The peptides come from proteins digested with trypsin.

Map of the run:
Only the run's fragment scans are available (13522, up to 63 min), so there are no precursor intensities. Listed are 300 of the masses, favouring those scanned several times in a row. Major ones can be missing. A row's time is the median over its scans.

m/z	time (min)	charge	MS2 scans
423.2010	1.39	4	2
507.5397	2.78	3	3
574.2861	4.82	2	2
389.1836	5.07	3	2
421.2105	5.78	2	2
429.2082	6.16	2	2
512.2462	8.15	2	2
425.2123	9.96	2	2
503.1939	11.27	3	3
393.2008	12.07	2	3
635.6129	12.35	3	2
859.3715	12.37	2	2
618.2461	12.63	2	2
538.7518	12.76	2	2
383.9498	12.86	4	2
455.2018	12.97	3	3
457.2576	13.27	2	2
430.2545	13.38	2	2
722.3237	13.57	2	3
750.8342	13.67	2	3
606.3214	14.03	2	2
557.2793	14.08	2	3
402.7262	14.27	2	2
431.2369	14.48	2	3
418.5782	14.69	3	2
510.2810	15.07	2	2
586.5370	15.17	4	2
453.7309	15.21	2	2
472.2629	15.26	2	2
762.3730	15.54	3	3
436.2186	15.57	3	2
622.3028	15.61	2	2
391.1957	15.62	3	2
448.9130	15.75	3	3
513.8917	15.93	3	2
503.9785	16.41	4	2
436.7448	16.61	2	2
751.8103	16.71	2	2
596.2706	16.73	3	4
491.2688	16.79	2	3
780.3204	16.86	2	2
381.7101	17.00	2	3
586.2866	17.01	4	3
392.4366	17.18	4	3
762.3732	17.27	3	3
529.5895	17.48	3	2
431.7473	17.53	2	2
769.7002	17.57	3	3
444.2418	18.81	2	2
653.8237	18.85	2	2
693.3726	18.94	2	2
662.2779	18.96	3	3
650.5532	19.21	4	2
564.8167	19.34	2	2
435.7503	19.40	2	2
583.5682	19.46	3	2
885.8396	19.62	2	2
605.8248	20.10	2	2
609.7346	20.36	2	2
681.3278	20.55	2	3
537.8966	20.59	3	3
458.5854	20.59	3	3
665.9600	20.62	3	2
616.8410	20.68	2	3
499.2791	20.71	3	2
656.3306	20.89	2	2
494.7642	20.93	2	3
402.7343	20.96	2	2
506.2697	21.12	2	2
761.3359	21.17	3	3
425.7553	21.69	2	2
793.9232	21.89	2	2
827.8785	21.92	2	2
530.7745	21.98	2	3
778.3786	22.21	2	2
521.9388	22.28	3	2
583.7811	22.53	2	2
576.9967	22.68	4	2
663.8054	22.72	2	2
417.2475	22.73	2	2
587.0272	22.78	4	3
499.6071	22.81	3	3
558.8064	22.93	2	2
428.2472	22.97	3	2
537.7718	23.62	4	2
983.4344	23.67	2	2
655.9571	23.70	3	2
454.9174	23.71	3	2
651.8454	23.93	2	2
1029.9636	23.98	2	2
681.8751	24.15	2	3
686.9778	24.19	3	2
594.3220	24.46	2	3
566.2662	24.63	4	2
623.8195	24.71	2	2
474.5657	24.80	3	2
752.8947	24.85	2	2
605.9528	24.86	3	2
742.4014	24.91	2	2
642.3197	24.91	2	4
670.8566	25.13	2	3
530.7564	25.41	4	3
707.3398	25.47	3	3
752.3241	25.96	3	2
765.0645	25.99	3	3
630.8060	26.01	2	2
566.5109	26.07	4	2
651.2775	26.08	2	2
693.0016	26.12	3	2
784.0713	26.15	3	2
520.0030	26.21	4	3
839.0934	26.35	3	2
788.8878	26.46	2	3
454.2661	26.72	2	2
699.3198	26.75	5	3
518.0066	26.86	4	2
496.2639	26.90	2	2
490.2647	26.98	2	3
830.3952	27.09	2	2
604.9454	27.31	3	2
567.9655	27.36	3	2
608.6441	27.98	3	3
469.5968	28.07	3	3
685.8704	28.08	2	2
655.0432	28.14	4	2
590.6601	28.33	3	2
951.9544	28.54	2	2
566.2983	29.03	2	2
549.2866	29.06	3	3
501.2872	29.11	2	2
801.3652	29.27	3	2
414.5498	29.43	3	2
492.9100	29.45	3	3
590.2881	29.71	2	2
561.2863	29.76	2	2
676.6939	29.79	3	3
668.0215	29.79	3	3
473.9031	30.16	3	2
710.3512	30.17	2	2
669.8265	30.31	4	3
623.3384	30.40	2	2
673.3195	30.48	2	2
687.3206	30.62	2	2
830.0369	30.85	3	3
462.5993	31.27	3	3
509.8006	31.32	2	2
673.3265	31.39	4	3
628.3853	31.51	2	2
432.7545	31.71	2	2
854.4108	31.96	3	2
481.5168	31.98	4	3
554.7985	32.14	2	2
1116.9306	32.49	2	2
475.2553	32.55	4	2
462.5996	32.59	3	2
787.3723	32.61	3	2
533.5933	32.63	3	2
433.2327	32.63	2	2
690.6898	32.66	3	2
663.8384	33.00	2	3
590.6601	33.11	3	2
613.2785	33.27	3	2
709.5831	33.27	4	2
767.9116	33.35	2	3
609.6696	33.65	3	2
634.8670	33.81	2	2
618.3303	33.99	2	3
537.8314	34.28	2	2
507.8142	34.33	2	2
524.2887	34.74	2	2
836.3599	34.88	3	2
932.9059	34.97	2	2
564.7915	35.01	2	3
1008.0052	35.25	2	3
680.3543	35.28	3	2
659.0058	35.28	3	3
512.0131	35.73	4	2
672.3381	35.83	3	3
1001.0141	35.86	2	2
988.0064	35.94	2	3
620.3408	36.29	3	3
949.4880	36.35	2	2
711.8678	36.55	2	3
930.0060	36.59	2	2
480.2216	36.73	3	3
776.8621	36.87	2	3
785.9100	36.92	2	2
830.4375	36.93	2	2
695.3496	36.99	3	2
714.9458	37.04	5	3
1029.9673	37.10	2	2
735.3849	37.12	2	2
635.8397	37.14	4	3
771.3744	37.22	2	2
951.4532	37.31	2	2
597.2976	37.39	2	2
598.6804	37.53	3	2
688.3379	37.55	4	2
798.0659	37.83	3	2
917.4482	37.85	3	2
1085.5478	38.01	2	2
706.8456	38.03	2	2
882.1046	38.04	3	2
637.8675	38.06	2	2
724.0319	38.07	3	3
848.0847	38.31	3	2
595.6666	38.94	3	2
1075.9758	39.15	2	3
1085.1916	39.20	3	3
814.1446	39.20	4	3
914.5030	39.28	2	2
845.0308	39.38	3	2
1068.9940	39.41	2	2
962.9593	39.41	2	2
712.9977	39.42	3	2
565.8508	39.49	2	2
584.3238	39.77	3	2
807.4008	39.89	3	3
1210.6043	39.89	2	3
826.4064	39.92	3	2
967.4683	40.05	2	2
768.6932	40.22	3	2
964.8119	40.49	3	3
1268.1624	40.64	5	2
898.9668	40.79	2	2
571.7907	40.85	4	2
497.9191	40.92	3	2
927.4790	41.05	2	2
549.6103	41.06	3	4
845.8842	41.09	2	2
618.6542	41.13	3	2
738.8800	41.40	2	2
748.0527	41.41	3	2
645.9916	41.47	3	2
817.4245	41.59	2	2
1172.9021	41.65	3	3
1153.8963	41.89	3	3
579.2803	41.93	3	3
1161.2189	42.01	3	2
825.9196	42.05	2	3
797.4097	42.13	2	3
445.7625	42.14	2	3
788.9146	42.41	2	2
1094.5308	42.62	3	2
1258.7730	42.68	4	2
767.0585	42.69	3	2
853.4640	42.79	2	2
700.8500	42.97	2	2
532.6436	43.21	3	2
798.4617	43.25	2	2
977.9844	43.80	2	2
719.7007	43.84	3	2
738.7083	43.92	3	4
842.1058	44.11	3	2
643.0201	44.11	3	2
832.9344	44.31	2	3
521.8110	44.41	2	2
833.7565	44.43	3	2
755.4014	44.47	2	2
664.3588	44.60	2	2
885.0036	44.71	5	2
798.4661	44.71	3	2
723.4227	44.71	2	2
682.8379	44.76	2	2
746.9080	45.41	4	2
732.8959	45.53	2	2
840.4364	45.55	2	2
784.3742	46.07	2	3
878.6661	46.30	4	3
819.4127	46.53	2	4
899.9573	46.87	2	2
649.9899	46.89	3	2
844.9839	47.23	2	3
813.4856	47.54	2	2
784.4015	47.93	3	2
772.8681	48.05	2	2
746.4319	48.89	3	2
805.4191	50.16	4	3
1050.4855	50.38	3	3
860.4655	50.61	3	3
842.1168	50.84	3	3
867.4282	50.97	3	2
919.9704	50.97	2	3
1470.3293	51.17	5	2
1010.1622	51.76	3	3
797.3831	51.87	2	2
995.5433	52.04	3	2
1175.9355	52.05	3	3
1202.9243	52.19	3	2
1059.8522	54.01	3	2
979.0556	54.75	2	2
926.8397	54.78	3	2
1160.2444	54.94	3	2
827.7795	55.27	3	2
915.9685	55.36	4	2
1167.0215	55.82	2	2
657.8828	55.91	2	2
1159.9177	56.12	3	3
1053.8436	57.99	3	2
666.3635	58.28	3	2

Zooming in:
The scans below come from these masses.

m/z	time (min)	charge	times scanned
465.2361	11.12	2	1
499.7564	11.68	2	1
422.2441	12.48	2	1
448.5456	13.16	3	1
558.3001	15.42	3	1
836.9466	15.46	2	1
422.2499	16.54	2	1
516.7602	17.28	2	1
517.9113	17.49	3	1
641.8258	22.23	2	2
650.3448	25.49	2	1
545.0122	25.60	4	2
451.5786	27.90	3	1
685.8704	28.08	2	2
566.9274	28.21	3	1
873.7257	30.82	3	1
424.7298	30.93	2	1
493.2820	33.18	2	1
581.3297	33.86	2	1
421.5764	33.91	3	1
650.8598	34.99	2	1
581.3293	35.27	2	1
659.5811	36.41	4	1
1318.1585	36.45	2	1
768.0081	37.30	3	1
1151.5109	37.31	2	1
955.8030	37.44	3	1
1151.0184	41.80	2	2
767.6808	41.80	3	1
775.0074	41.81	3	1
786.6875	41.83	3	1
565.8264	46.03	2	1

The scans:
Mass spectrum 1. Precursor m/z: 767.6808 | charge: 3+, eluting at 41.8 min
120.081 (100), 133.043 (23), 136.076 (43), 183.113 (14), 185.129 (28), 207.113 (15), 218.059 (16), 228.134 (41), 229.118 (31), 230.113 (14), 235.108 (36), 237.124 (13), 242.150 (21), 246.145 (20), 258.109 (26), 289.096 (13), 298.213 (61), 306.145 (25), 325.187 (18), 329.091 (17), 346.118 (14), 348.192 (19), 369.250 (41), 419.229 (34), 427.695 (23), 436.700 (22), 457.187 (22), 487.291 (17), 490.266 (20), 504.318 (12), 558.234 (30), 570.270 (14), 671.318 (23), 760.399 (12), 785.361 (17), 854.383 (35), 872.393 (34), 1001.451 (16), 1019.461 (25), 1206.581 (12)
Call: TPC(cam)AQLNSFLQEYGTQGC(cam)QV (prob. 0.90)
Annotation: 120.081 (Imm-F), 133.043 (Imm-C(cam)), 136.076 (Imm-Y), 228.134 (y2-H2O), 229.118 (y2-NH3), 246.145 (y2), 346.118 (internal-QGC(cam)), 348.192 (internal-SFL), 457.187 (internal-PC(cam)AQ), 558.234 (b5), 570.270 (internal-PC(cam)AQL), 671.318 (b6), 785.361 (b7), 854.383 (b8-H2O), 872.393 (b8), 1001.451 (b9-H2O), 1019.461 (b9)

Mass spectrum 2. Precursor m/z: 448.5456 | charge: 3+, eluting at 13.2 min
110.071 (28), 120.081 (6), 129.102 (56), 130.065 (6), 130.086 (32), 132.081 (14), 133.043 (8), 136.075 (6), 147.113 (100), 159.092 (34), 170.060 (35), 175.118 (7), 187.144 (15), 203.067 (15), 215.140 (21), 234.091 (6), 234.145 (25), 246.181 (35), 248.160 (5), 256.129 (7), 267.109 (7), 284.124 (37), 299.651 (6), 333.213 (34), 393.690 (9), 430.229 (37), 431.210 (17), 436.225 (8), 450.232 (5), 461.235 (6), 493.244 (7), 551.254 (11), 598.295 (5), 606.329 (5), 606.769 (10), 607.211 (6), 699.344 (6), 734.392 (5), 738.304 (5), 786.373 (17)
Call: LEDDHQLC(cam)VSK (prob. 0.99)
Annotation: 110.071 (Imm-H), 129.102 (y1-H2O), 130.086 (y1-NH3), 133.043 (Imm-C(cam)), 147.113 (y1), 215.140 (a2), 234.145 (y2), 333.213 (y3), 436.225 (y7(2+)), 493.244 (y4), 551.254 (y9(2+)), 606.329 (y5), 606.769 (y10-H2O(2+)), 734.392 (y6), 738.304 (b6)

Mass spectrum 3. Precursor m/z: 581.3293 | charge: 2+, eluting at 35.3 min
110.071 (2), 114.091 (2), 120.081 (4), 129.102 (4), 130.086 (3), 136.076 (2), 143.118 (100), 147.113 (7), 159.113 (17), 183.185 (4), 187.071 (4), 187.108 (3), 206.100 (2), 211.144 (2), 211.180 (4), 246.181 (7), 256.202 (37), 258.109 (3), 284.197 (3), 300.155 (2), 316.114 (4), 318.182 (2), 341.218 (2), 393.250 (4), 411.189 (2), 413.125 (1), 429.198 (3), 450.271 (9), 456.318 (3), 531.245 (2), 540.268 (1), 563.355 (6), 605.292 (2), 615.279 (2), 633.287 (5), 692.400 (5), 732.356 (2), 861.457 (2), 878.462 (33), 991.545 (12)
Call: (cam)-ILGEELGFVK (prob. 0.90)
Annotation: 120.081 (Imm-F), 129.102 (y1-H2O), 130.086 (y1-NH3), 143.118 (a1), 147.113 (y1), 187.071 (internal-GE), 246.181 (y2), 256.202 (a2), 284.197 (b2), 300.155 (internal-LGE), 316.114 (internal-GEE), 318.182 (internal-LGF), 341.218 (b3), 393.250 (y3), 429.198 (internal-LGEE), 450.271 (y4), 563.355 (y5), 692.400 (y6), 878.462 (y8), 991.545 (y9)

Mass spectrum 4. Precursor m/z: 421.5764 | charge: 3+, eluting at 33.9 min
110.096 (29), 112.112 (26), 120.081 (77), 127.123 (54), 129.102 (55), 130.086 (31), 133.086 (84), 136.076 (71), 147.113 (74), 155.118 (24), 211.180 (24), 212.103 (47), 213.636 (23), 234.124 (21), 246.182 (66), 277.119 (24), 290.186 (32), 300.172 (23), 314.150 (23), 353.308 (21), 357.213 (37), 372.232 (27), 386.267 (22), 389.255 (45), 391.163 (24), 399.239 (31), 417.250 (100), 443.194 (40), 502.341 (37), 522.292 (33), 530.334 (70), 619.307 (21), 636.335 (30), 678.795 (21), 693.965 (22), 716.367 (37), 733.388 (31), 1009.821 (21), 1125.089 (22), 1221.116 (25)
Call: (+26)-KYVLPNFEVK (prob. 0.90)
Annotation: 120.081 (Imm-F), 127.123 (a1), 129.102 (y1-H2O), 130.086 (y1-NH3), 136.076 (Imm-Y), 147.113 (y1), 155.118 (b1), 212.103 (internal-PN), 246.182 (y2), 277.119 (internal-FE), 290.186 (a2), 300.172 (b2-H2O), 357.213 (y3-H2O), 389.255 (a3), 391.163 (internal-NFE), 399.239 (b3-H2O), 417.250 (b3), 502.341 (a4), 522.292 (y4), 530.334 (b4), 619.307 (y5-NH3), 636.335 (y5), 716.367 (y6-NH3), 733.388 (y6)

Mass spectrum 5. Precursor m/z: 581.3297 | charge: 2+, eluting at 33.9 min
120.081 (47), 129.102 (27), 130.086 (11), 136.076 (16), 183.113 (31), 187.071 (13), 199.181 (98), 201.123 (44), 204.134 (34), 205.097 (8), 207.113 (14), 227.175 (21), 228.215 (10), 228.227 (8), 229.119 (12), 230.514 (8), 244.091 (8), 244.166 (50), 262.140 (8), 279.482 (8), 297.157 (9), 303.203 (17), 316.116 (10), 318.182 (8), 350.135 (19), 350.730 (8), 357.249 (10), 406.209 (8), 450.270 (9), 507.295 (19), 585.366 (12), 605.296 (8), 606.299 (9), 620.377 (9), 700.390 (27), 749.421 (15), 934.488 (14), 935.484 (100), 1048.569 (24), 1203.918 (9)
Call: not identified

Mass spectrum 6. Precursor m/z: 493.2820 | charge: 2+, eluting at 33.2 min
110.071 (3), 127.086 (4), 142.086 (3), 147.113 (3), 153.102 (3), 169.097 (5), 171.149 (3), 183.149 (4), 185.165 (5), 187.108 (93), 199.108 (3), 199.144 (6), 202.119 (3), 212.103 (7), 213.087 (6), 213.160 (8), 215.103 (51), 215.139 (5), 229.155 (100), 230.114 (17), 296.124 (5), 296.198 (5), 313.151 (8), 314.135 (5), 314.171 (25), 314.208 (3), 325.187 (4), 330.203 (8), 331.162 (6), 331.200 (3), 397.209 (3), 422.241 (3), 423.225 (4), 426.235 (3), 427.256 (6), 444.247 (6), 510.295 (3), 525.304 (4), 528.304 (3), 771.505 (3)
Call: DVVLTQTPL (prob. 0.99)
Annotation: 171.149 (internal-VV-CO), 185.165 (internal-VL-CO), 187.108 (a2), 199.108 (internal-TP), 199.144 (internal-VV), 202.119 (internal-TQ-CO), 212.103 (internal-TQ-H2O), 213.160 (internal-VL), 215.103 (b2), 215.139 (internal-LT), 229.155 (y2), 230.114 (internal-TQ), 296.198 (internal-VLT-H2O), 313.151 (internal-TQT-H2O), 314.171 (b3), 314.208 (internal-VLT), 330.203 (y3), 331.162 (internal-TQT), 427.256 (b4), 444.247 (internal-LTQT), 510.295 (b5-H2O), 528.304 (b5)

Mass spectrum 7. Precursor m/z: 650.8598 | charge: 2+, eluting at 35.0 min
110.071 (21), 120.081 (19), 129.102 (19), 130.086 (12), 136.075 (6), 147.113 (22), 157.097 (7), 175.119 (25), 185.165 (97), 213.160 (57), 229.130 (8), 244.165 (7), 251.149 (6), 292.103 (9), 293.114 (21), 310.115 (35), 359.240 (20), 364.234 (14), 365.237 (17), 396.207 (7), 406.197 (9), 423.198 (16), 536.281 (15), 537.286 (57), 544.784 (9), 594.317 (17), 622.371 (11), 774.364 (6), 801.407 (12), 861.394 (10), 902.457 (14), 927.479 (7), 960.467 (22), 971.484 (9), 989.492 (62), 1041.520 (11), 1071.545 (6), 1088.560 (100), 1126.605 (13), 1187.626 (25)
Call: IVVSTYLENLK + a sodium ion in place of a proton (+21.982 Da) (site open) (prob. 0.90)
Annotation: 129.102 (y1-H2O), 130.086 (y1-NH3), 136.075 (Imm-Y), 147.113 (y1), 185.165 (a2), 213.160 (b2), 544.784 (y9(2+)), 594.317 (y10(2+)), 801.407 (y6), 902.457 (y7), 927.479 (b8), 971.484 (y8-H2O), 989.492 (y8), 1041.520 (b9), 1088.560 (y9), 1187.626 (y10)

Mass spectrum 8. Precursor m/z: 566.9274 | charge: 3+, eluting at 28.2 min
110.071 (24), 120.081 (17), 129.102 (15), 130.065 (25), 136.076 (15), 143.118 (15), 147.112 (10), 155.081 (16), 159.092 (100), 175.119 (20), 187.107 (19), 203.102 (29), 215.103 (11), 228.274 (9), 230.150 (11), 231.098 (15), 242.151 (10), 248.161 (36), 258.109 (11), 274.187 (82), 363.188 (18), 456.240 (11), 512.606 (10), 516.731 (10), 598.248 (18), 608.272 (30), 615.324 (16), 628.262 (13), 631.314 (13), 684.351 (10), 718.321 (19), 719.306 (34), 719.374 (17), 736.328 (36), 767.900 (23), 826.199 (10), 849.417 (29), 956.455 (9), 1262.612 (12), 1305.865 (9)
Call: TESSTASWIQNMDTK (prob. 0.99)
Annotation: 129.102 (y1-H2O), 147.112 (y1), 159.092 (Imm-W), 203.102 (a2), 230.150 (y2-H2O), 231.098 (b2), 242.151 (internal-IQ), 248.161 (y2), 363.188 (y3), 608.272 (y5), 718.321 (y6-H2O), 719.306 (y6-NH3), 736.328 (y6), 849.417 (y7)

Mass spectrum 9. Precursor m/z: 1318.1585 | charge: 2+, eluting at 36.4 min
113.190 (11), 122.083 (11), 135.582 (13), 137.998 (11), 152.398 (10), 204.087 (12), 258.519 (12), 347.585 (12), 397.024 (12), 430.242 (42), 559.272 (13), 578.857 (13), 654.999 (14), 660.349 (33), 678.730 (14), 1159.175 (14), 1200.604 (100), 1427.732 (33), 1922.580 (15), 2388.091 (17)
Call: DKLSDSAYQSINIPVTQDMVPSAR (prob. 0.60); another sequence or form (prob. 0.40)
Annotation: 430.242 (y4), 559.272 (b5), 660.349 (y6), 1200.604 (y11), 1427.732 (y13)

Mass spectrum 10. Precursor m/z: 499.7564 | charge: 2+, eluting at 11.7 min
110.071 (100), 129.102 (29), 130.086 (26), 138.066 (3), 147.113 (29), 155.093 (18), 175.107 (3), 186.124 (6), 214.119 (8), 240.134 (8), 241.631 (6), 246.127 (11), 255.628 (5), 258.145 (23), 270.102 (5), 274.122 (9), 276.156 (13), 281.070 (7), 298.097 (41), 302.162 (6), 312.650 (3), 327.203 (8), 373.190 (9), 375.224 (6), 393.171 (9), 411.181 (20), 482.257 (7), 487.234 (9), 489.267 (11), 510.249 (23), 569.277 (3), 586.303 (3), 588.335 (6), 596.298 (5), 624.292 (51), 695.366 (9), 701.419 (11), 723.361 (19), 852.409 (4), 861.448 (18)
Call: HC(cam)LVNVEK (prob. 0.99)
Annotation: 110.071 (Imm-H), 129.102 (y1-H2O), 130.086 (y1-NH3), 147.113 (y1), 186.124 (internal-VN-CO), 214.119 (internal-VN), 246.127 (internal-C(cam)L-CO), 255.628 (b4(2+)), 258.145 (y2-H2O), 270.102 (a2), 274.122 (internal-C(cam)L), 276.156 (y2), 298.097 (b2), 312.650 (b5(2+)), 327.203 (internal-LVN), 373.190 (internal-C(cam)LV), 375.224 (y3), 393.171 (b3-H2O), 411.181 (b3), 482.257 (a4), 487.234 (internal-C(cam)LVN), 489.267 (y4), 510.249 (b4), 588.335 (y5), 596.298 (a5), 624.292 (b5), 695.366 (a6), 701.419 (y6), 723.361 (b6), 852.409 (b7), 861.448 (y7)

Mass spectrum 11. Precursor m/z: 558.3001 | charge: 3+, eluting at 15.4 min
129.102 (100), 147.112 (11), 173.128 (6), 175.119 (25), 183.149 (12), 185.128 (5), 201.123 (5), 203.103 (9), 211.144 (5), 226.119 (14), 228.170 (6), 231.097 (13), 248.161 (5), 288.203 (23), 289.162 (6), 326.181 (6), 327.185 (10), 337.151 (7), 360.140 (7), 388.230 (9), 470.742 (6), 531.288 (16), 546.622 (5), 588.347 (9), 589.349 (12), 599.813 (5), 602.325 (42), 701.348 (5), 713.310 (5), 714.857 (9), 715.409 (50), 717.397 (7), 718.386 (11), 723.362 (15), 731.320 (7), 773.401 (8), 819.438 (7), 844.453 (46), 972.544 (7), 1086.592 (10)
Call: KVTEENKELANELR (prob. 0.99)
Annotation: 173.128 (internal-VT-CO), 175.119 (y1), 185.128 (internal-LA), 201.123 (internal-VT), 203.103 (internal-TE-CO), 211.144 (b2-NH3), 228.170 (b2), 231.097 (internal-TE), 288.203 (y2), 360.140 (internal-TEE), 470.742 (b8-H2O(2+)), 531.288 (y4), 599.813 (y10-NH3(2+)), 602.325 (y5), 701.348 (b6), 714.857 (y12-NH3(2+)), 715.409 (y6), 723.362 (y12(2+)), 844.453 (y7), 972.544 (y8), 1086.592 (y9)

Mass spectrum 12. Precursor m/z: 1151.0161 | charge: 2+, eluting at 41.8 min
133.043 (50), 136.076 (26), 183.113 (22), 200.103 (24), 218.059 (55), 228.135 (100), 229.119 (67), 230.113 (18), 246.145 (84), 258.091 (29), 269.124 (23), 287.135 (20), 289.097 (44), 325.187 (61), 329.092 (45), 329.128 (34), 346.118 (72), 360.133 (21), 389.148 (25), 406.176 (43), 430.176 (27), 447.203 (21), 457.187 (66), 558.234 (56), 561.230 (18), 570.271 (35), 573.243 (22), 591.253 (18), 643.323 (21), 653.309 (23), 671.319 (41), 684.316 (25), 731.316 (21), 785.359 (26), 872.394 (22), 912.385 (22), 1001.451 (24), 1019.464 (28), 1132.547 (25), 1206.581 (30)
Same neutral mass as scan 1, at another charge and at about the same time. Shared peaks include that scan's b5, b6, b7, b8, b9 and y2.
Call: TPC(cam)AQLNSFLQEYGTQGC(cam)QV (prob. 0.99)
Annotation: 133.043 (Imm-C(cam)), 136.076 (Imm-Y), 200.103 (internal-AQ), 218.059 (internal-GC(cam)), 228.135 (y2-H2O), 229.119 (y2-NH3), 230.113 (internal-TQ), 246.145 (y2), 258.091 (internal-PC(cam)), 269.124 (internal-GTQ-H2O), 287.135 (internal-GTQ), 289.097 (internal-C(cam)Q), 329.128 (internal-PC(cam)A), 346.118 (internal-QGC(cam)), 360.133 (internal-C(cam)AQ), 389.148 (y3-NH3), 406.176 (y3), 430.176 (b4), 457.187 (internal-PC(cam)AQ), 558.234 (b5), 570.271 (internal-PC(cam)AQL), 591.253 (y5), 643.323 (a6), 653.309 (b6-H2O), 671.319 (b6), 684.316 (internal-PC(cam)AQLN), 731.316 (y7-H2O), 785.359 (b7), 872.394 (b8), 912.385 (y8), 1001.451 (b9-H2O), 1019.464 (b9), 1132.547 (b10)

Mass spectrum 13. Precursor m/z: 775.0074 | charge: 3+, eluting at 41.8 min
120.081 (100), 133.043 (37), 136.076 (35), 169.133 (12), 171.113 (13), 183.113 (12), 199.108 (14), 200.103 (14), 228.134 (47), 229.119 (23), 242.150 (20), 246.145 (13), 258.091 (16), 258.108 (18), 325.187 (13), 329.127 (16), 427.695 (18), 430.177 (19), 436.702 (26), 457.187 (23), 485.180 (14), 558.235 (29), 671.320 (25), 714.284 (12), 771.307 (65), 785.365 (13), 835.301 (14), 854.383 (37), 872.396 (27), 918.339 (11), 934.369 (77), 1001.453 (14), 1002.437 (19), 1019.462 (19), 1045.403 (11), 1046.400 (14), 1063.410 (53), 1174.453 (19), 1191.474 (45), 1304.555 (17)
Call: unidentified

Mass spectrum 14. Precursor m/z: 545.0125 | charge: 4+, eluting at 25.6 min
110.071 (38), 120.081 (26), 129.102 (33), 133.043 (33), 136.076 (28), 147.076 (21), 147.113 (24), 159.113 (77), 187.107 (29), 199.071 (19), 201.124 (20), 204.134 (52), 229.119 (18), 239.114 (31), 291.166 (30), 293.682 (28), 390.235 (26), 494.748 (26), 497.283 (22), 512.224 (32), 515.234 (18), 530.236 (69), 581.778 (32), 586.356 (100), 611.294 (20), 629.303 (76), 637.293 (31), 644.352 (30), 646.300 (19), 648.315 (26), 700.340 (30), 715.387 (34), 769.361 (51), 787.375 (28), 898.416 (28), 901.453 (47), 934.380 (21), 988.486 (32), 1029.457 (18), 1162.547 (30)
Call: HTFSGVASVESSSGEAFH(cam)VGK (prob. 0.75); another sequence or form (prob. 0.25)
Annotation: 110.071 (Imm-H), 120.081 (Imm-F), 129.102 (y1-H2O), 147.113 (y1), 187.107 (y2-NH3), 201.124 (internal-VE-CO), 204.134 (y2), 229.119 (internal-VE), 239.114 (b2), 494.748 (y9(2+)), 497.283 (y4), 512.224 (b5-H2O), 530.236 (b5), 581.778 (y11(2+)), 611.294 (b6-H2O), 629.303 (b6), 637.293 (y12-H2O(2+)), 644.352 (y5), 646.300 (y12(2+)), 700.340 (b7), 715.387 (y6), 769.361 (b8-H2O), 787.375 (b8), 901.453 (y8), 988.486 (y9), 1162.547 (y11)

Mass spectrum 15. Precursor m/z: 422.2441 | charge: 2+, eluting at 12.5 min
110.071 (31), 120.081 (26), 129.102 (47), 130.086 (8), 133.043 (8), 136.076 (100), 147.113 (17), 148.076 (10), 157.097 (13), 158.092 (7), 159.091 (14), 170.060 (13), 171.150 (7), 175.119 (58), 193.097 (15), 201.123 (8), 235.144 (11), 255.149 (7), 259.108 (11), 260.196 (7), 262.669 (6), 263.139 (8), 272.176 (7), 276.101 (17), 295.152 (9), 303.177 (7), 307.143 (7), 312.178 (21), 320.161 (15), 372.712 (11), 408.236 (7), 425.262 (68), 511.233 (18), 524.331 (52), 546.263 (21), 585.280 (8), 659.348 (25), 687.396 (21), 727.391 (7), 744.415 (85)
Call: VGYVLHR (prob. 0.99)
Annotation: 110.071 (Imm-H), 129.102 (a2), 136.076 (Imm-Y), 157.097 (b2), 158.092 (y1-NH3), 175.119 (y1), 235.144 (internal-YV-CO), 262.669 (y4(2+)), 263.139 (internal-YV), 295.152 (y2-NH3), 312.178 (y2), 320.161 (b3), 372.712 (y6(2+)), 408.236 (y3-NH3), 425.262 (y3), 524.331 (y4), 687.396 (y5), 727.391 (y6-NH3), 744.415 (y6)

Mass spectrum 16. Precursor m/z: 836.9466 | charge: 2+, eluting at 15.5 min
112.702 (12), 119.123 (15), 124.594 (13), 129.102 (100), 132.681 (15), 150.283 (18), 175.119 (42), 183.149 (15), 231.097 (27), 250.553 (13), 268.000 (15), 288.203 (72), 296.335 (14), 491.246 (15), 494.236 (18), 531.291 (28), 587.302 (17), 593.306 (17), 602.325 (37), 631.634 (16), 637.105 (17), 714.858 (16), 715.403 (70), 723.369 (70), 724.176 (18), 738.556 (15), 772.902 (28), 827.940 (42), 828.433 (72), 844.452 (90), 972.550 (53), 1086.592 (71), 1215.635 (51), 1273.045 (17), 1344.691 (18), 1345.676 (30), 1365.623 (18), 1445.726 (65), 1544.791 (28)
The same neutral mass as scan 11, in a different charge state and at about the same time. Shared peaks include that scan's y2, y4, y5, y6, y7, y8, y9 and y12(2+).
Call: KVTEENKELANELR (prob. 0.99)
Annotation: 175.119 (y1), 231.097 (internal-TE), 288.203 (y2), 531.291 (y4), 587.302 (b5), 602.325 (y5), 714.858 (y12-NH3(2+)), 715.403 (y6), 723.369 (y12(2+)), 772.902 (y13(2+)), 827.940 (precursor-H2O(2+)), 828.433 (precursor-NH3(2+)), 844.452 (y7), 972.550 (y8), 1086.592 (y9), 1215.635 (y10), 1344.691 (y11), 1445.726 (y12), 1544.791 (y13)

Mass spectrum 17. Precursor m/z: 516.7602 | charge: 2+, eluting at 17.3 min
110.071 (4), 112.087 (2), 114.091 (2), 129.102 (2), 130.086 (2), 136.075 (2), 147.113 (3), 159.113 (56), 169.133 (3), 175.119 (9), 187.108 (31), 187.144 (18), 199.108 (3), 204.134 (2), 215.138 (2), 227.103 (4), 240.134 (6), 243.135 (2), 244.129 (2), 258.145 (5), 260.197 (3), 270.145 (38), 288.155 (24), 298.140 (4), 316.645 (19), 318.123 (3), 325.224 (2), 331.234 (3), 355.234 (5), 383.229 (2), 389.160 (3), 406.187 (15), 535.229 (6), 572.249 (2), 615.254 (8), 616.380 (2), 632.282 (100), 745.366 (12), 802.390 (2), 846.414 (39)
Call: SVTLPEAC(cam)R (prob. 0.99)
Annotation: 112.087 (Imm-R-NH3), 159.113 (a2), 175.119 (y1), 187.108 (b2), 187.144 (internal-TL-CO), 199.108 (internal-PE-CO), 215.138 (internal-TL), 227.103 (internal-PE), 270.145 (b3-H2O), 288.155 (b3), 298.140 (internal-PEA), 316.645 (y5(2+)), 318.123 (y2-NH3), 383.229 (b4-H2O), 389.160 (y3-NH3), 406.187 (y3), 535.229 (y4), 615.254 (y5-NH3), 632.282 (y5), 745.366 (y6), 846.414 (y7)

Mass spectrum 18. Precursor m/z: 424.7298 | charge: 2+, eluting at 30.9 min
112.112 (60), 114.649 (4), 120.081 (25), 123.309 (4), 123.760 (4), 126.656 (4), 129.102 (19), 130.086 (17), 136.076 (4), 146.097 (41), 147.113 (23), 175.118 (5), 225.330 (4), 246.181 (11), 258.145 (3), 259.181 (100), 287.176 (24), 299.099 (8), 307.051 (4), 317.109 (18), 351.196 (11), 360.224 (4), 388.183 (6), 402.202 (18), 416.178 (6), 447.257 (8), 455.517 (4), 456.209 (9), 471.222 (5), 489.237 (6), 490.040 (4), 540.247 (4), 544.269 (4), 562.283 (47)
Call: (+26)-FLDSNVK (prob. 0.80); another sequence or form (prob. 0.20)
Annotation: 120.081 (Imm-F), 129.102 (y1-H2O), 130.086 (y1-NH3), 146.097 (a1), 147.113 (y1), 246.181 (y2), 259.181 (a2), 287.176 (b2), 299.099 (internal-DSN-H2O), 317.109 (internal-DSN), 360.224 (y3), 402.202 (b3), 416.178 (internal-DSNV), 447.257 (y4), 471.222 (b4-H2O), 489.237 (b4), 544.269 (y5-H2O), 562.283 (y5)

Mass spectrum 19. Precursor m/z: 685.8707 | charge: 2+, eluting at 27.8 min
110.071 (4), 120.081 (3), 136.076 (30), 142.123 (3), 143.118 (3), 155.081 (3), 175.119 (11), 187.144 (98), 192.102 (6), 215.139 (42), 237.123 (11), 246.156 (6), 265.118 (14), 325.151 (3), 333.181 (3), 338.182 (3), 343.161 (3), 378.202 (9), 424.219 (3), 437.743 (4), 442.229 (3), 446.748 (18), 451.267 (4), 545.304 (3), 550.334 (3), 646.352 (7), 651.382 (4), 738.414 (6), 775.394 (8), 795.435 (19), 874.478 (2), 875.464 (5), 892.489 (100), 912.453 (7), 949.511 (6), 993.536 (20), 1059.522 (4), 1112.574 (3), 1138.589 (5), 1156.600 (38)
Call: TIYTPGSTVLYR (prob. 0.99)
Annotation: 136.076 (Imm-Y), 155.081 (internal-PG), 175.119 (y1), 187.144 (a2), 215.139 (b2), 237.123 (internal-YT-CO), 265.118 (internal-YT), 338.182 (y2), 343.161 (internal-TPGS), 378.202 (b3), 437.743 (y8-H2O(2+)), 442.229 (internal-PGSTV), 446.748 (y8(2+)), 451.267 (y3), 550.334 (y4), 651.382 (y5), 738.414 (y6), 795.435 (y7), 874.478 (y8-H2O), 875.464 (y8-NH3), 892.489 (y8), 993.536 (y9), 1138.589 (y10-H2O), 1156.600 (y10)
Probable co-eluting peptide: SGVQM(ox)NTNFFHETGLEAR, charge 3, m/z 685.32; its peaks: 246.156 (y2), 545.304 (y5), 646.352 (y6), 775.394 (y7), 912.453 (y8), 1059.522 (y9)

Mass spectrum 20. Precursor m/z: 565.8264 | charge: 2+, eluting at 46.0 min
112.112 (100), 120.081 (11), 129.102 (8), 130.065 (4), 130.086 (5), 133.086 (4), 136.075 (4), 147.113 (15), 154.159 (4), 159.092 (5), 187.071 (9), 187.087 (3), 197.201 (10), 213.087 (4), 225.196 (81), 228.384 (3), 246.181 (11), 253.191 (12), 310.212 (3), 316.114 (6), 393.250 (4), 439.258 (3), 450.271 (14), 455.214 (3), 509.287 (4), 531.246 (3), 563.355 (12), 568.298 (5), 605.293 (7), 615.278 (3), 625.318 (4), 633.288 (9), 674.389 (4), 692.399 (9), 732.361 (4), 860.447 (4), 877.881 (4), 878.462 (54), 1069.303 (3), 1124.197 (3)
Against scan 3, this peptide measures about 31.01 Da lighter. Recurring here: that scan's y1, y2, y3, y4, y5, y6 and y8. Moved by the same mass: scan 3's b2 to 253.191, b3 to 310.212.
Call: (+26)-ILGEELGFVK (prob. 0.75); another sequence or form (prob. 0.25)
Annotation: 112.112 (a1), 120.081 (Imm-F), 129.102 (y1-H2O), 130.086 (y1-NH3), 147.113 (y1), 187.071 (internal-GE), 225.196 (a2), 246.181 (y2), 253.191 (b2), 310.212 (b3), 316.114 (internal-GEE), 393.250 (y3), 439.258 (b4), 450.271 (y4), 563.355 (y5), 568.298 (b5), 674.389 (y6-H2O), 692.399 (y6), 860.447 (y8-H2O), 878.462 (y8)

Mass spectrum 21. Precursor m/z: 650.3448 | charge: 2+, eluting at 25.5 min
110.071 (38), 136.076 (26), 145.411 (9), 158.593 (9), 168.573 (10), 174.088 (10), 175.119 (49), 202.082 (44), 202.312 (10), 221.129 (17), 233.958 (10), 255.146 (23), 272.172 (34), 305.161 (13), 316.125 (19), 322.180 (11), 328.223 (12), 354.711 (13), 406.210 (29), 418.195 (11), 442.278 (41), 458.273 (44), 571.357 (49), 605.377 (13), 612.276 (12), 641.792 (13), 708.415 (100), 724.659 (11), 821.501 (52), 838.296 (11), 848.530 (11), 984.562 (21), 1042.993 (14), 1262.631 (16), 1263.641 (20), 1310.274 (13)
Call: SNNYLHLSVPR (prob. 0.99)
Annotation: 110.071 (Imm-H), 136.076 (Imm-Y), 174.088 (a2), 175.119 (y1), 202.082 (b2), 255.146 (y2-NH3), 272.172 (y2), 316.125 (b3), 354.711 (y6(2+)), 458.273 (y4), 571.357 (y5), 708.415 (y6), 821.501 (y7), 984.562 (y8)

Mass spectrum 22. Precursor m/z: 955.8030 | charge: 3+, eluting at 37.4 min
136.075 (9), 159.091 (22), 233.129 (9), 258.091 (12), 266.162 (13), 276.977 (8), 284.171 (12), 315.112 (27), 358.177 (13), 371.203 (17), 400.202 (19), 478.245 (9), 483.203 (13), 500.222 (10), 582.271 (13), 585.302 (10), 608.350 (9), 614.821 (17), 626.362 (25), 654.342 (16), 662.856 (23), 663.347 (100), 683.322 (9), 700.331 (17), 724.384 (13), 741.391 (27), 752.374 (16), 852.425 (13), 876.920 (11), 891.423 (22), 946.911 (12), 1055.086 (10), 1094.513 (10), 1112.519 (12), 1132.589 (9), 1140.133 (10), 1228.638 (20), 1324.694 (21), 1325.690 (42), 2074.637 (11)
Call: WSSPPQC(cam)VGLPC(cam)GLPPYVQN(deam)GVVSHK as its M+1 isotope (prob. 0.90)
Annotation: 136.075 (Imm-Y), 159.091 (Imm-W), 258.091 (internal-PC(cam)), 266.162 (y2-H2O), 284.171 (y2), 315.112 (internal-PC(cam)G), 358.177 (internal-PPY), 371.203 (y3), 483.203 (internal-PPQC(cam)), 582.271 (internal-PPQC(cam)V), 585.302 (internal-PPYVQ), 608.350 (y6-H2O), 614.821 (y11(2+)), 626.362 (y6), 654.342 (y12-H2O(2+)), 663.347 (y12(2+)), 683.322 (b6), 700.331 (internal-PPYVQN(deam)), 741.391 (y7), 852.425 (y8-NH3), 1094.513 (b10-H2O), 1112.519 (b10), 1228.638 (y11), 1325.690 (y12)

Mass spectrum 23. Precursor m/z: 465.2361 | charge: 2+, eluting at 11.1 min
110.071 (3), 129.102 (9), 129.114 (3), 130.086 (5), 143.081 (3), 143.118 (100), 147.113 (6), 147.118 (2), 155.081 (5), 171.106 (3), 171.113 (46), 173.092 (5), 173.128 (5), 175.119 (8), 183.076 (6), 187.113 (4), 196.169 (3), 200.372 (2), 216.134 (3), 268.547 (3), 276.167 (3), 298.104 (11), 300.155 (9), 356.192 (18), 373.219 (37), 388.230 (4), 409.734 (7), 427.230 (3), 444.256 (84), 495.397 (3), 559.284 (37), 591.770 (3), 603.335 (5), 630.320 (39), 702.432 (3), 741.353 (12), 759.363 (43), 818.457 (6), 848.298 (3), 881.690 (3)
Call: GLEADAPTR (prob. 0.99)
Annotation: 129.114 (Imm-R), 143.118 (a2), 171.113 (b2), 175.119 (y1), 276.167 (y2), 300.155 (b3), 356.192 (y3-NH3), 373.219 (y3), 427.230 (y4-NH3), 444.256 (y4), 559.284 (y5), 630.320 (y6), 741.353 (y7-H2O), 759.363 (y7)

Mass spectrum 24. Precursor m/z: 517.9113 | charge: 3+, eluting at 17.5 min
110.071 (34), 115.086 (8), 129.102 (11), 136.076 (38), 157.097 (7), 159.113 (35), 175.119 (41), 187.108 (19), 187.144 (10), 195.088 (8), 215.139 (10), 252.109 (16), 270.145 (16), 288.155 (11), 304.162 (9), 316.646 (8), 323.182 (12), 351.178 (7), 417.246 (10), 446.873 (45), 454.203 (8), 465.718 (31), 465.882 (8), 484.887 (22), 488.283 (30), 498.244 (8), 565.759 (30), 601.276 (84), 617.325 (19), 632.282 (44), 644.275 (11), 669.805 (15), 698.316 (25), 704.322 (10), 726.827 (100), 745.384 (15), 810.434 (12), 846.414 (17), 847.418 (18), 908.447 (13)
Call: VGGHAAEYGAEALER, carrying a sodium ion in place of a proton (+21.982 Da) at an undetermined site (prob. 0.90)
Annotation: 110.071 (Imm-H), 129.102 (a2), 136.076 (Imm-Y), 157.097 (b2), 175.119 (y1), 195.088 (internal-GH), 252.109 (internal-GGH), 304.162 (y2), 323.182 (a4), 351.178 (b4), 417.246 (y3), 446.873 (y12(3+)), 465.882 (y13(3+)), 484.887 (y14(3+)), 488.283 (y4), 565.759 (y10(2+)), 601.276 (y11(2+)), 617.325 (y5), 644.275 (b7), 669.805 (y12(2+)), 698.316 (y13(2+)), 726.827 (y14(2+)), 745.384 (y7), 908.447 (y8)

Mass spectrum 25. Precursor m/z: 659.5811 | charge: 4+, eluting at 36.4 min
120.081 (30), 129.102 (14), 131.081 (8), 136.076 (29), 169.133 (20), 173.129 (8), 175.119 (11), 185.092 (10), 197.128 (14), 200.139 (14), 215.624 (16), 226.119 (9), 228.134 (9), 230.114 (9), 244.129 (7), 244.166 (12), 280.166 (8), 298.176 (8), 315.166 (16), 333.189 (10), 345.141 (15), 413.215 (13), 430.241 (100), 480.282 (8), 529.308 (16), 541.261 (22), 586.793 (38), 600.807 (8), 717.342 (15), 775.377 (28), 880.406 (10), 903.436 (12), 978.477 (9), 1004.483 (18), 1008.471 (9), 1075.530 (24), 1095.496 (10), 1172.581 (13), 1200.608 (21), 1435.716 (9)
Call: DKLSDSAYQSINIPVTQDMVPSAR (prob. 0.99)
Annotation: 136.076 (Imm-Y), 169.133 (internal-PV-CO), 175.119 (y1), 185.092 (internal-PS), 197.128 (internal-PV), 200.139 (internal-IN-CO), 215.624 (y4(2+)), 226.119 (b2-H2O), 228.134 (internal-IN), 230.114 (internal-TQ), 244.129 (b2), 280.166 (internal-PVT-H2O), 298.176 (internal-PVT), 315.166 (internal-SIN), 333.189 (y3), 345.141 (internal-TQD), 413.215 (y4-NH3), 430.241 (y4), 529.308 (y5), 541.261 (b5-H2O), 600.807 (y11(2+)), 717.342 (b7), 775.377 (y7), 880.406 (b8), 903.436 (y8), 1004.483 (y9), 1008.471 (b9), 1095.496 (b10), 1200.608 (y11), 1435.716 (b13)

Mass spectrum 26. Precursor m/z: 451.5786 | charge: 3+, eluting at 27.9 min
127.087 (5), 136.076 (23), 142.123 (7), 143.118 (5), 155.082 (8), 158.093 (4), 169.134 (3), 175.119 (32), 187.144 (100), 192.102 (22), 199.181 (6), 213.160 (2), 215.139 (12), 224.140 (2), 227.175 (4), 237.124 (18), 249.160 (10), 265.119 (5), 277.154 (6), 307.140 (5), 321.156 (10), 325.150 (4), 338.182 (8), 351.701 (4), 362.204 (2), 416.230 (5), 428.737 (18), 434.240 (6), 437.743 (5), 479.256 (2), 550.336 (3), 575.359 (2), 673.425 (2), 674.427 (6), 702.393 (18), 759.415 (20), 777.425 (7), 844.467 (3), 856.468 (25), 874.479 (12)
Against scan 19, the neutral mass is about 18.01 Da lighter. Shared peaks include scan 19's b2, y1, y2 and y4. Moved by the same mass, divided by the ion's charge: scan 19's y7 to 777.425, y8 to 874.479, y8(2+) to 437.743.
Call: TIYTPGST(-h2o)VLYR (prob. 0.55); TIYTPGS(-h2o)TVLYR (prob. 0.35)
The site of the modification is ambiguous.
Annotation under the best match: 127.087 (internal-PG-CO), 136.076 (Imm-Y), 155.082 (internal-PG), 158.093 (y1-NH3), 175.119 (y1), 187.144 (a2), 213.160 (internal-VL), 215.139 (b2), 237.124 (internal-YT-CO), 249.160 (internal-IY-CO), 265.119 (internal-YT), 277.154 (internal-IY), 321.156 (y2-NH3), 325.150 (internal-PGST(-h2o)), 338.182 (y2), 351.701 (y6-H2O(2+)), 428.737 (y8-H2O(2+)), 434.240 (y3-NH3), 437.743 (y8(2+)), 550.336 (y4), 702.393 (y6-H2O), 759.415 (y7-H2O), 777.425 (y7), 856.468 (y8-H2O), 874.479 (y8)

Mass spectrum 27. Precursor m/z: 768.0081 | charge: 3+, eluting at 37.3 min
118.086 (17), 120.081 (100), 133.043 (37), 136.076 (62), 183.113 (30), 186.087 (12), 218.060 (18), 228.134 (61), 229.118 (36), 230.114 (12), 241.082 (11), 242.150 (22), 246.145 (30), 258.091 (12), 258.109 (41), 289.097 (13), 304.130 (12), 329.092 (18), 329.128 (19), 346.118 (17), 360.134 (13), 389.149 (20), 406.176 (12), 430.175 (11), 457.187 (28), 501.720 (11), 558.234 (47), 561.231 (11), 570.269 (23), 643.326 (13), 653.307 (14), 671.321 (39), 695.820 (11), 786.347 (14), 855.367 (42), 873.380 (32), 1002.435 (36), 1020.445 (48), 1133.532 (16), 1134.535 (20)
Relative to scan 1, this peptide measures about 0.98 Da heavier. Recurring here: scan 1's b5, b6 and y2. Moved by the same mass: that scan's b7 to 786.347, b8 to 873.380, b9 to 1020.445.
Call: TPC(cam)AQLN(deam)SFLQEYGTQGC(cam)QV (prob. 0.99)
Annotation: 118.086 (y1), 120.081 (Imm-F), 133.043 (Imm-C(cam)), 136.076 (Imm-Y), 186.087 (internal-QG), 218.060 (internal-GC(cam)), 228.134 (y2-H2O), 229.118 (y2-NH3), 230.114 (internal-TQ), 242.150 (internal-QL), 246.145 (y2), 258.091 (internal-PC(cam)), 258.109 (internal-QE), 289.097 (internal-C(cam)Q), 329.128 (internal-PC(cam)A), 346.118 (internal-QGC(cam)), 360.134 (internal-C(cam)AQ), 389.149 (y3-NH3), 406.176 (y3), 430.175 (b4), 457.187 (internal-PC(cam)AQ), 558.234 (b5), 570.269 (internal-PC(cam)AQL), 643.326 (a6), 653.307 (b6-H2O), 671.321 (b6), 786.347 (b7), 855.367 (b8-H2O), 873.380 (b8), 1002.435 (b9-H2O), 1020.445 (b9), 1133.532 (b10), 1134.535 (b10 13C)

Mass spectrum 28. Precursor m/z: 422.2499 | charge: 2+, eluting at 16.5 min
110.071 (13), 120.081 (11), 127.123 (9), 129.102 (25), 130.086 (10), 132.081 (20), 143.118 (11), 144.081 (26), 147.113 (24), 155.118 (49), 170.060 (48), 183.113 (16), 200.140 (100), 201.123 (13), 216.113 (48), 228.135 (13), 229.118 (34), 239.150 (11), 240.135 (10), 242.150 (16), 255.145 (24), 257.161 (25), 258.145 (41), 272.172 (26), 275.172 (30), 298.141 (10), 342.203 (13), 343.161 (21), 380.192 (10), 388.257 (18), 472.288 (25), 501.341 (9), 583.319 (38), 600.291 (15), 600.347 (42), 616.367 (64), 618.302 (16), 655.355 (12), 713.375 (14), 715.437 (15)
Call: (cam)-AVDLIQK (prob. 0.85); another sequence or form (prob. 0.15)
Annotation: 129.102 (y1-H2O), 130.086 (y1-NH3), 147.113 (y1), 200.140 (a2), 228.135 (b2), 257.161 (y2-H2O), 258.145 (y2-NH3), 275.172 (y2), 342.203 (internal-DLI), 343.161 (b3), 388.257 (y3), 501.341 (y4), 616.367 (y5), 715.437 (y6)

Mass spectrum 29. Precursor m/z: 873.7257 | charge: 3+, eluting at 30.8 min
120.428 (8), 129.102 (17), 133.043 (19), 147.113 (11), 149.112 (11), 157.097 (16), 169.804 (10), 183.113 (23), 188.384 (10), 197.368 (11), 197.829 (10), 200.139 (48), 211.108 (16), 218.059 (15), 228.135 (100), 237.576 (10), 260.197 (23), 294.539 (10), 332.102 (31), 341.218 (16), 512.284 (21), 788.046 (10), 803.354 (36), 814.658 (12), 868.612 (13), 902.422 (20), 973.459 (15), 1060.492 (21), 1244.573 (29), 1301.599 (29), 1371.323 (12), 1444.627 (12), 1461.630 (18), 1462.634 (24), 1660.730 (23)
Call: INIC(cam)GNMGVAQC(cam)GPSSAVC(cam)MHDLK (prob. 0.99)
Annotation: 129.102 (y1-H2O), 133.043 (Imm-C(cam)), 147.113 (y1), 157.097 (internal-GV), 200.139 (a2), 211.108 (b2-NH3), 218.059 (internal-C(cam)G), 228.135 (b2), 260.197 (y2), 332.102 (internal-C(cam)GN), 341.218 (b3), 512.284 (y4), 803.354 (b7), 902.422 (y7), 973.459 (y8), 1060.492 (y9), 1244.573 (y11), 1301.599 (y12), 1461.630 (y13), 1462.634 (y13 13C), 1660.730 (y15)

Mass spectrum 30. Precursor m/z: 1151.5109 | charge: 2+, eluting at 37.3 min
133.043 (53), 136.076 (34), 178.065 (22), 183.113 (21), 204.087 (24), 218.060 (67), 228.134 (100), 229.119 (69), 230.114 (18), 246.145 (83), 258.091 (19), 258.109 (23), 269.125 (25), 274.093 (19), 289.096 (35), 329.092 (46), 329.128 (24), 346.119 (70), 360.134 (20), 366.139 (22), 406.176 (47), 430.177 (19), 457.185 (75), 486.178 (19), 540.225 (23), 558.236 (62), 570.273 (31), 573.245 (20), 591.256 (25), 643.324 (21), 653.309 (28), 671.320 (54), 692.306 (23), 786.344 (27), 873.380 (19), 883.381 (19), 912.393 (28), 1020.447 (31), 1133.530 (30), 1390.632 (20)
The same neutral mass as scan 27, at another charge and at about the same time. Recurring here: that scan's b5, b6, b7, b8, b9, b10, y2 and y3.
Call: TPC(cam)AQLN(deam)SFLQEYGTQGC(cam)QV (prob. 0.99)
Annotation: 133.043 (Imm-C(cam)), 136.076 (Imm-Y), 218.060 (internal-GC(cam)), 228.134 (y2-H2O), 229.119 (y2-NH3), 230.114 (internal-TQ), 246.145 (y2), 258.091 (internal-PC(cam)), 258.109 (internal-QE), 289.096 (internal-C(cam)Q), 329.128 (internal-PC(cam)A), 346.119 (internal-QGC(cam)), 360.134 (internal-C(cam)AQ), 406.176 (y3), 430.177 (b4), 457.185 (internal-PC(cam)AQ), 540.225 (b5-H2O), 558.236 (b5), 570.273 (internal-PC(cam)AQL), 591.256 (y5), 643.324 (a6), 653.309 (b6-H2O), 671.320 (b6), 692.306 (y6), 786.344 (b7), 873.380 (b8), 912.393 (y8), 1020.447 (b9), 1133.530 (b10), 1390.632 (b12)

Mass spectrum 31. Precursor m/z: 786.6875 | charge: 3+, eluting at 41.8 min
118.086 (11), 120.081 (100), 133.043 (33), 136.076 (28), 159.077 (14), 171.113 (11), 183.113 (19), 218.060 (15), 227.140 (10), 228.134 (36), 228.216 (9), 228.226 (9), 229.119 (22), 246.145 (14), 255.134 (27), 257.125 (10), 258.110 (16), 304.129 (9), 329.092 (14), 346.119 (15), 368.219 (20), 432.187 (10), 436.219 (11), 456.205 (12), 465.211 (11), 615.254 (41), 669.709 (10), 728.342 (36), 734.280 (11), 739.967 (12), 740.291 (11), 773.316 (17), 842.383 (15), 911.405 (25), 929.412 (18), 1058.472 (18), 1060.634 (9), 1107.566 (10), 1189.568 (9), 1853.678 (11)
Call: (cam)-TPC(cam)AQLNSFLQEYGTQGC(cam)QV (prob. 0.40); another sequence or form (prob. 0.60)
Annotation: 118.086 (y1), 120.081 (Imm-F), 133.043 (Imm-C(cam)), 136.076 (Imm-Y), 159.077 (b1), 218.060 (internal-GC(cam)), 228.134 (a2), 229.119 (y2-NH3), 246.145 (y2), 258.110 (internal-QE), 346.119 (internal-QGC(cam)), 615.254 (b5), 728.342 (b6), 842.383 (b7), 911.405 (b8-H2O), 929.412 (b8), 1058.472 (b9-H2O), 1189.568 (b10)

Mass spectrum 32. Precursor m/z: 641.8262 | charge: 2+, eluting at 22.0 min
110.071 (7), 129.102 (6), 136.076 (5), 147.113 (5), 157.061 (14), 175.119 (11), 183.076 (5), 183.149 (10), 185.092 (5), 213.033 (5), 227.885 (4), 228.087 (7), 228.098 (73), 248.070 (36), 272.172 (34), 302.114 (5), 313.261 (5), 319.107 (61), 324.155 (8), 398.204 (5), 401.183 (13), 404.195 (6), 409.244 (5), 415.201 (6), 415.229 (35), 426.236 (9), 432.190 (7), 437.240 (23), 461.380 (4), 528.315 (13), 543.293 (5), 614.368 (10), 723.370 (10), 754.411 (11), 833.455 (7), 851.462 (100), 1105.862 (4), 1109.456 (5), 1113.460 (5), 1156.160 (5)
Call: SC(cam)ALPPELPNGK (prob. 0.99)
Annotation: 129.102 (y1-H2O), 147.113 (y1), 248.070 (b2), 319.107 (b3), 324.155 (internal-PPE), 398.204 (y4-NH3), 404.195 (a4), 415.229 (y4), 426.236 (y8(2+)), 432.190 (b4), 437.240 (internal-LPPE), 528.315 (y5), 754.411 (y7), 833.455 (y8-H2O), 851.462 (y8)

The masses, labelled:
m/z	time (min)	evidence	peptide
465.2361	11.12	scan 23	GLEADAPTR
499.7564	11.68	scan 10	HC(cam)LVNVEK
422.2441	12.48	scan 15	VGYVLHR
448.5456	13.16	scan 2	LEDDHQLC(cam)VSK
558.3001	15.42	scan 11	KVTEENKELANELR
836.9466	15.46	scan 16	KVTEENKELANELR
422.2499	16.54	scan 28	(cam)-AVDLIQK
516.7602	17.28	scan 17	SVTLPEAC(cam)R
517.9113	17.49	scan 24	VGGHAAEYGAEALER with a sodium ion in place of a proton (+21.982 Da); the site is not settled
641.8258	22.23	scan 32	SC(cam)ALPPELPNGK
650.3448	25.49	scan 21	SNNYLHLSVPR
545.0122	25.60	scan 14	HTFSGVASVESSSGEAFH(cam)VGK (uncertain)
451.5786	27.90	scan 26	TIYTPGST(-h2o)VLYR (site uncertain)
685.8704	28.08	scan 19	TIYTPGSTVLYR
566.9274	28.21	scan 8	TESSTASWIQNMDTK
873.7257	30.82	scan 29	INIC(cam)GNMGVAQC(cam)GPSSAVC(cam)MHDLK
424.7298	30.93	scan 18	(+26)-FLDSNVK (uncertain)
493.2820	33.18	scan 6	DVVLTQTPL
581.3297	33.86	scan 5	unassigned
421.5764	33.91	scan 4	(+26)-KYVLPNFEVK
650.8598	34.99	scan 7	IVVSTYLENLK and a sodium ion in place of a proton (+21.982 Da), position not fixed by the fragments
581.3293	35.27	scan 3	(cam)-ILGEELGFVK
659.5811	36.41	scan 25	DKLSDSAYQSINIPVTQDMVPSAR
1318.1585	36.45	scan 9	DKLSDSAYQSINIPVTQDMVPSAR (uncertain)
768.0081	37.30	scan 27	TPC(cam)AQLN(deam)SFLQEYGTQGC(cam)QV
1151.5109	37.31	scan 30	TPC(cam)AQLN(deam)SFLQEYGTQGC(cam)QV
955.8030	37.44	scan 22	WSSPPQC(cam)VGLPC(cam)GLPPYVQN(deam)GVVSHK as its M+1 isotope
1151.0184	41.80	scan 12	TPC(cam)AQLNSFLQEYGTQGC(cam)QV
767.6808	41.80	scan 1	TPC(cam)AQLNSFLQEYGTQGC(cam)QV
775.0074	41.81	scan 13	unassigned
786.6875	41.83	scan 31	(cam)-TPC(cam)AQLNSFLQEYGTQGC(cam)QV (only a guess)
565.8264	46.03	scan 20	(+26)-ILGEELGFVK (uncertain)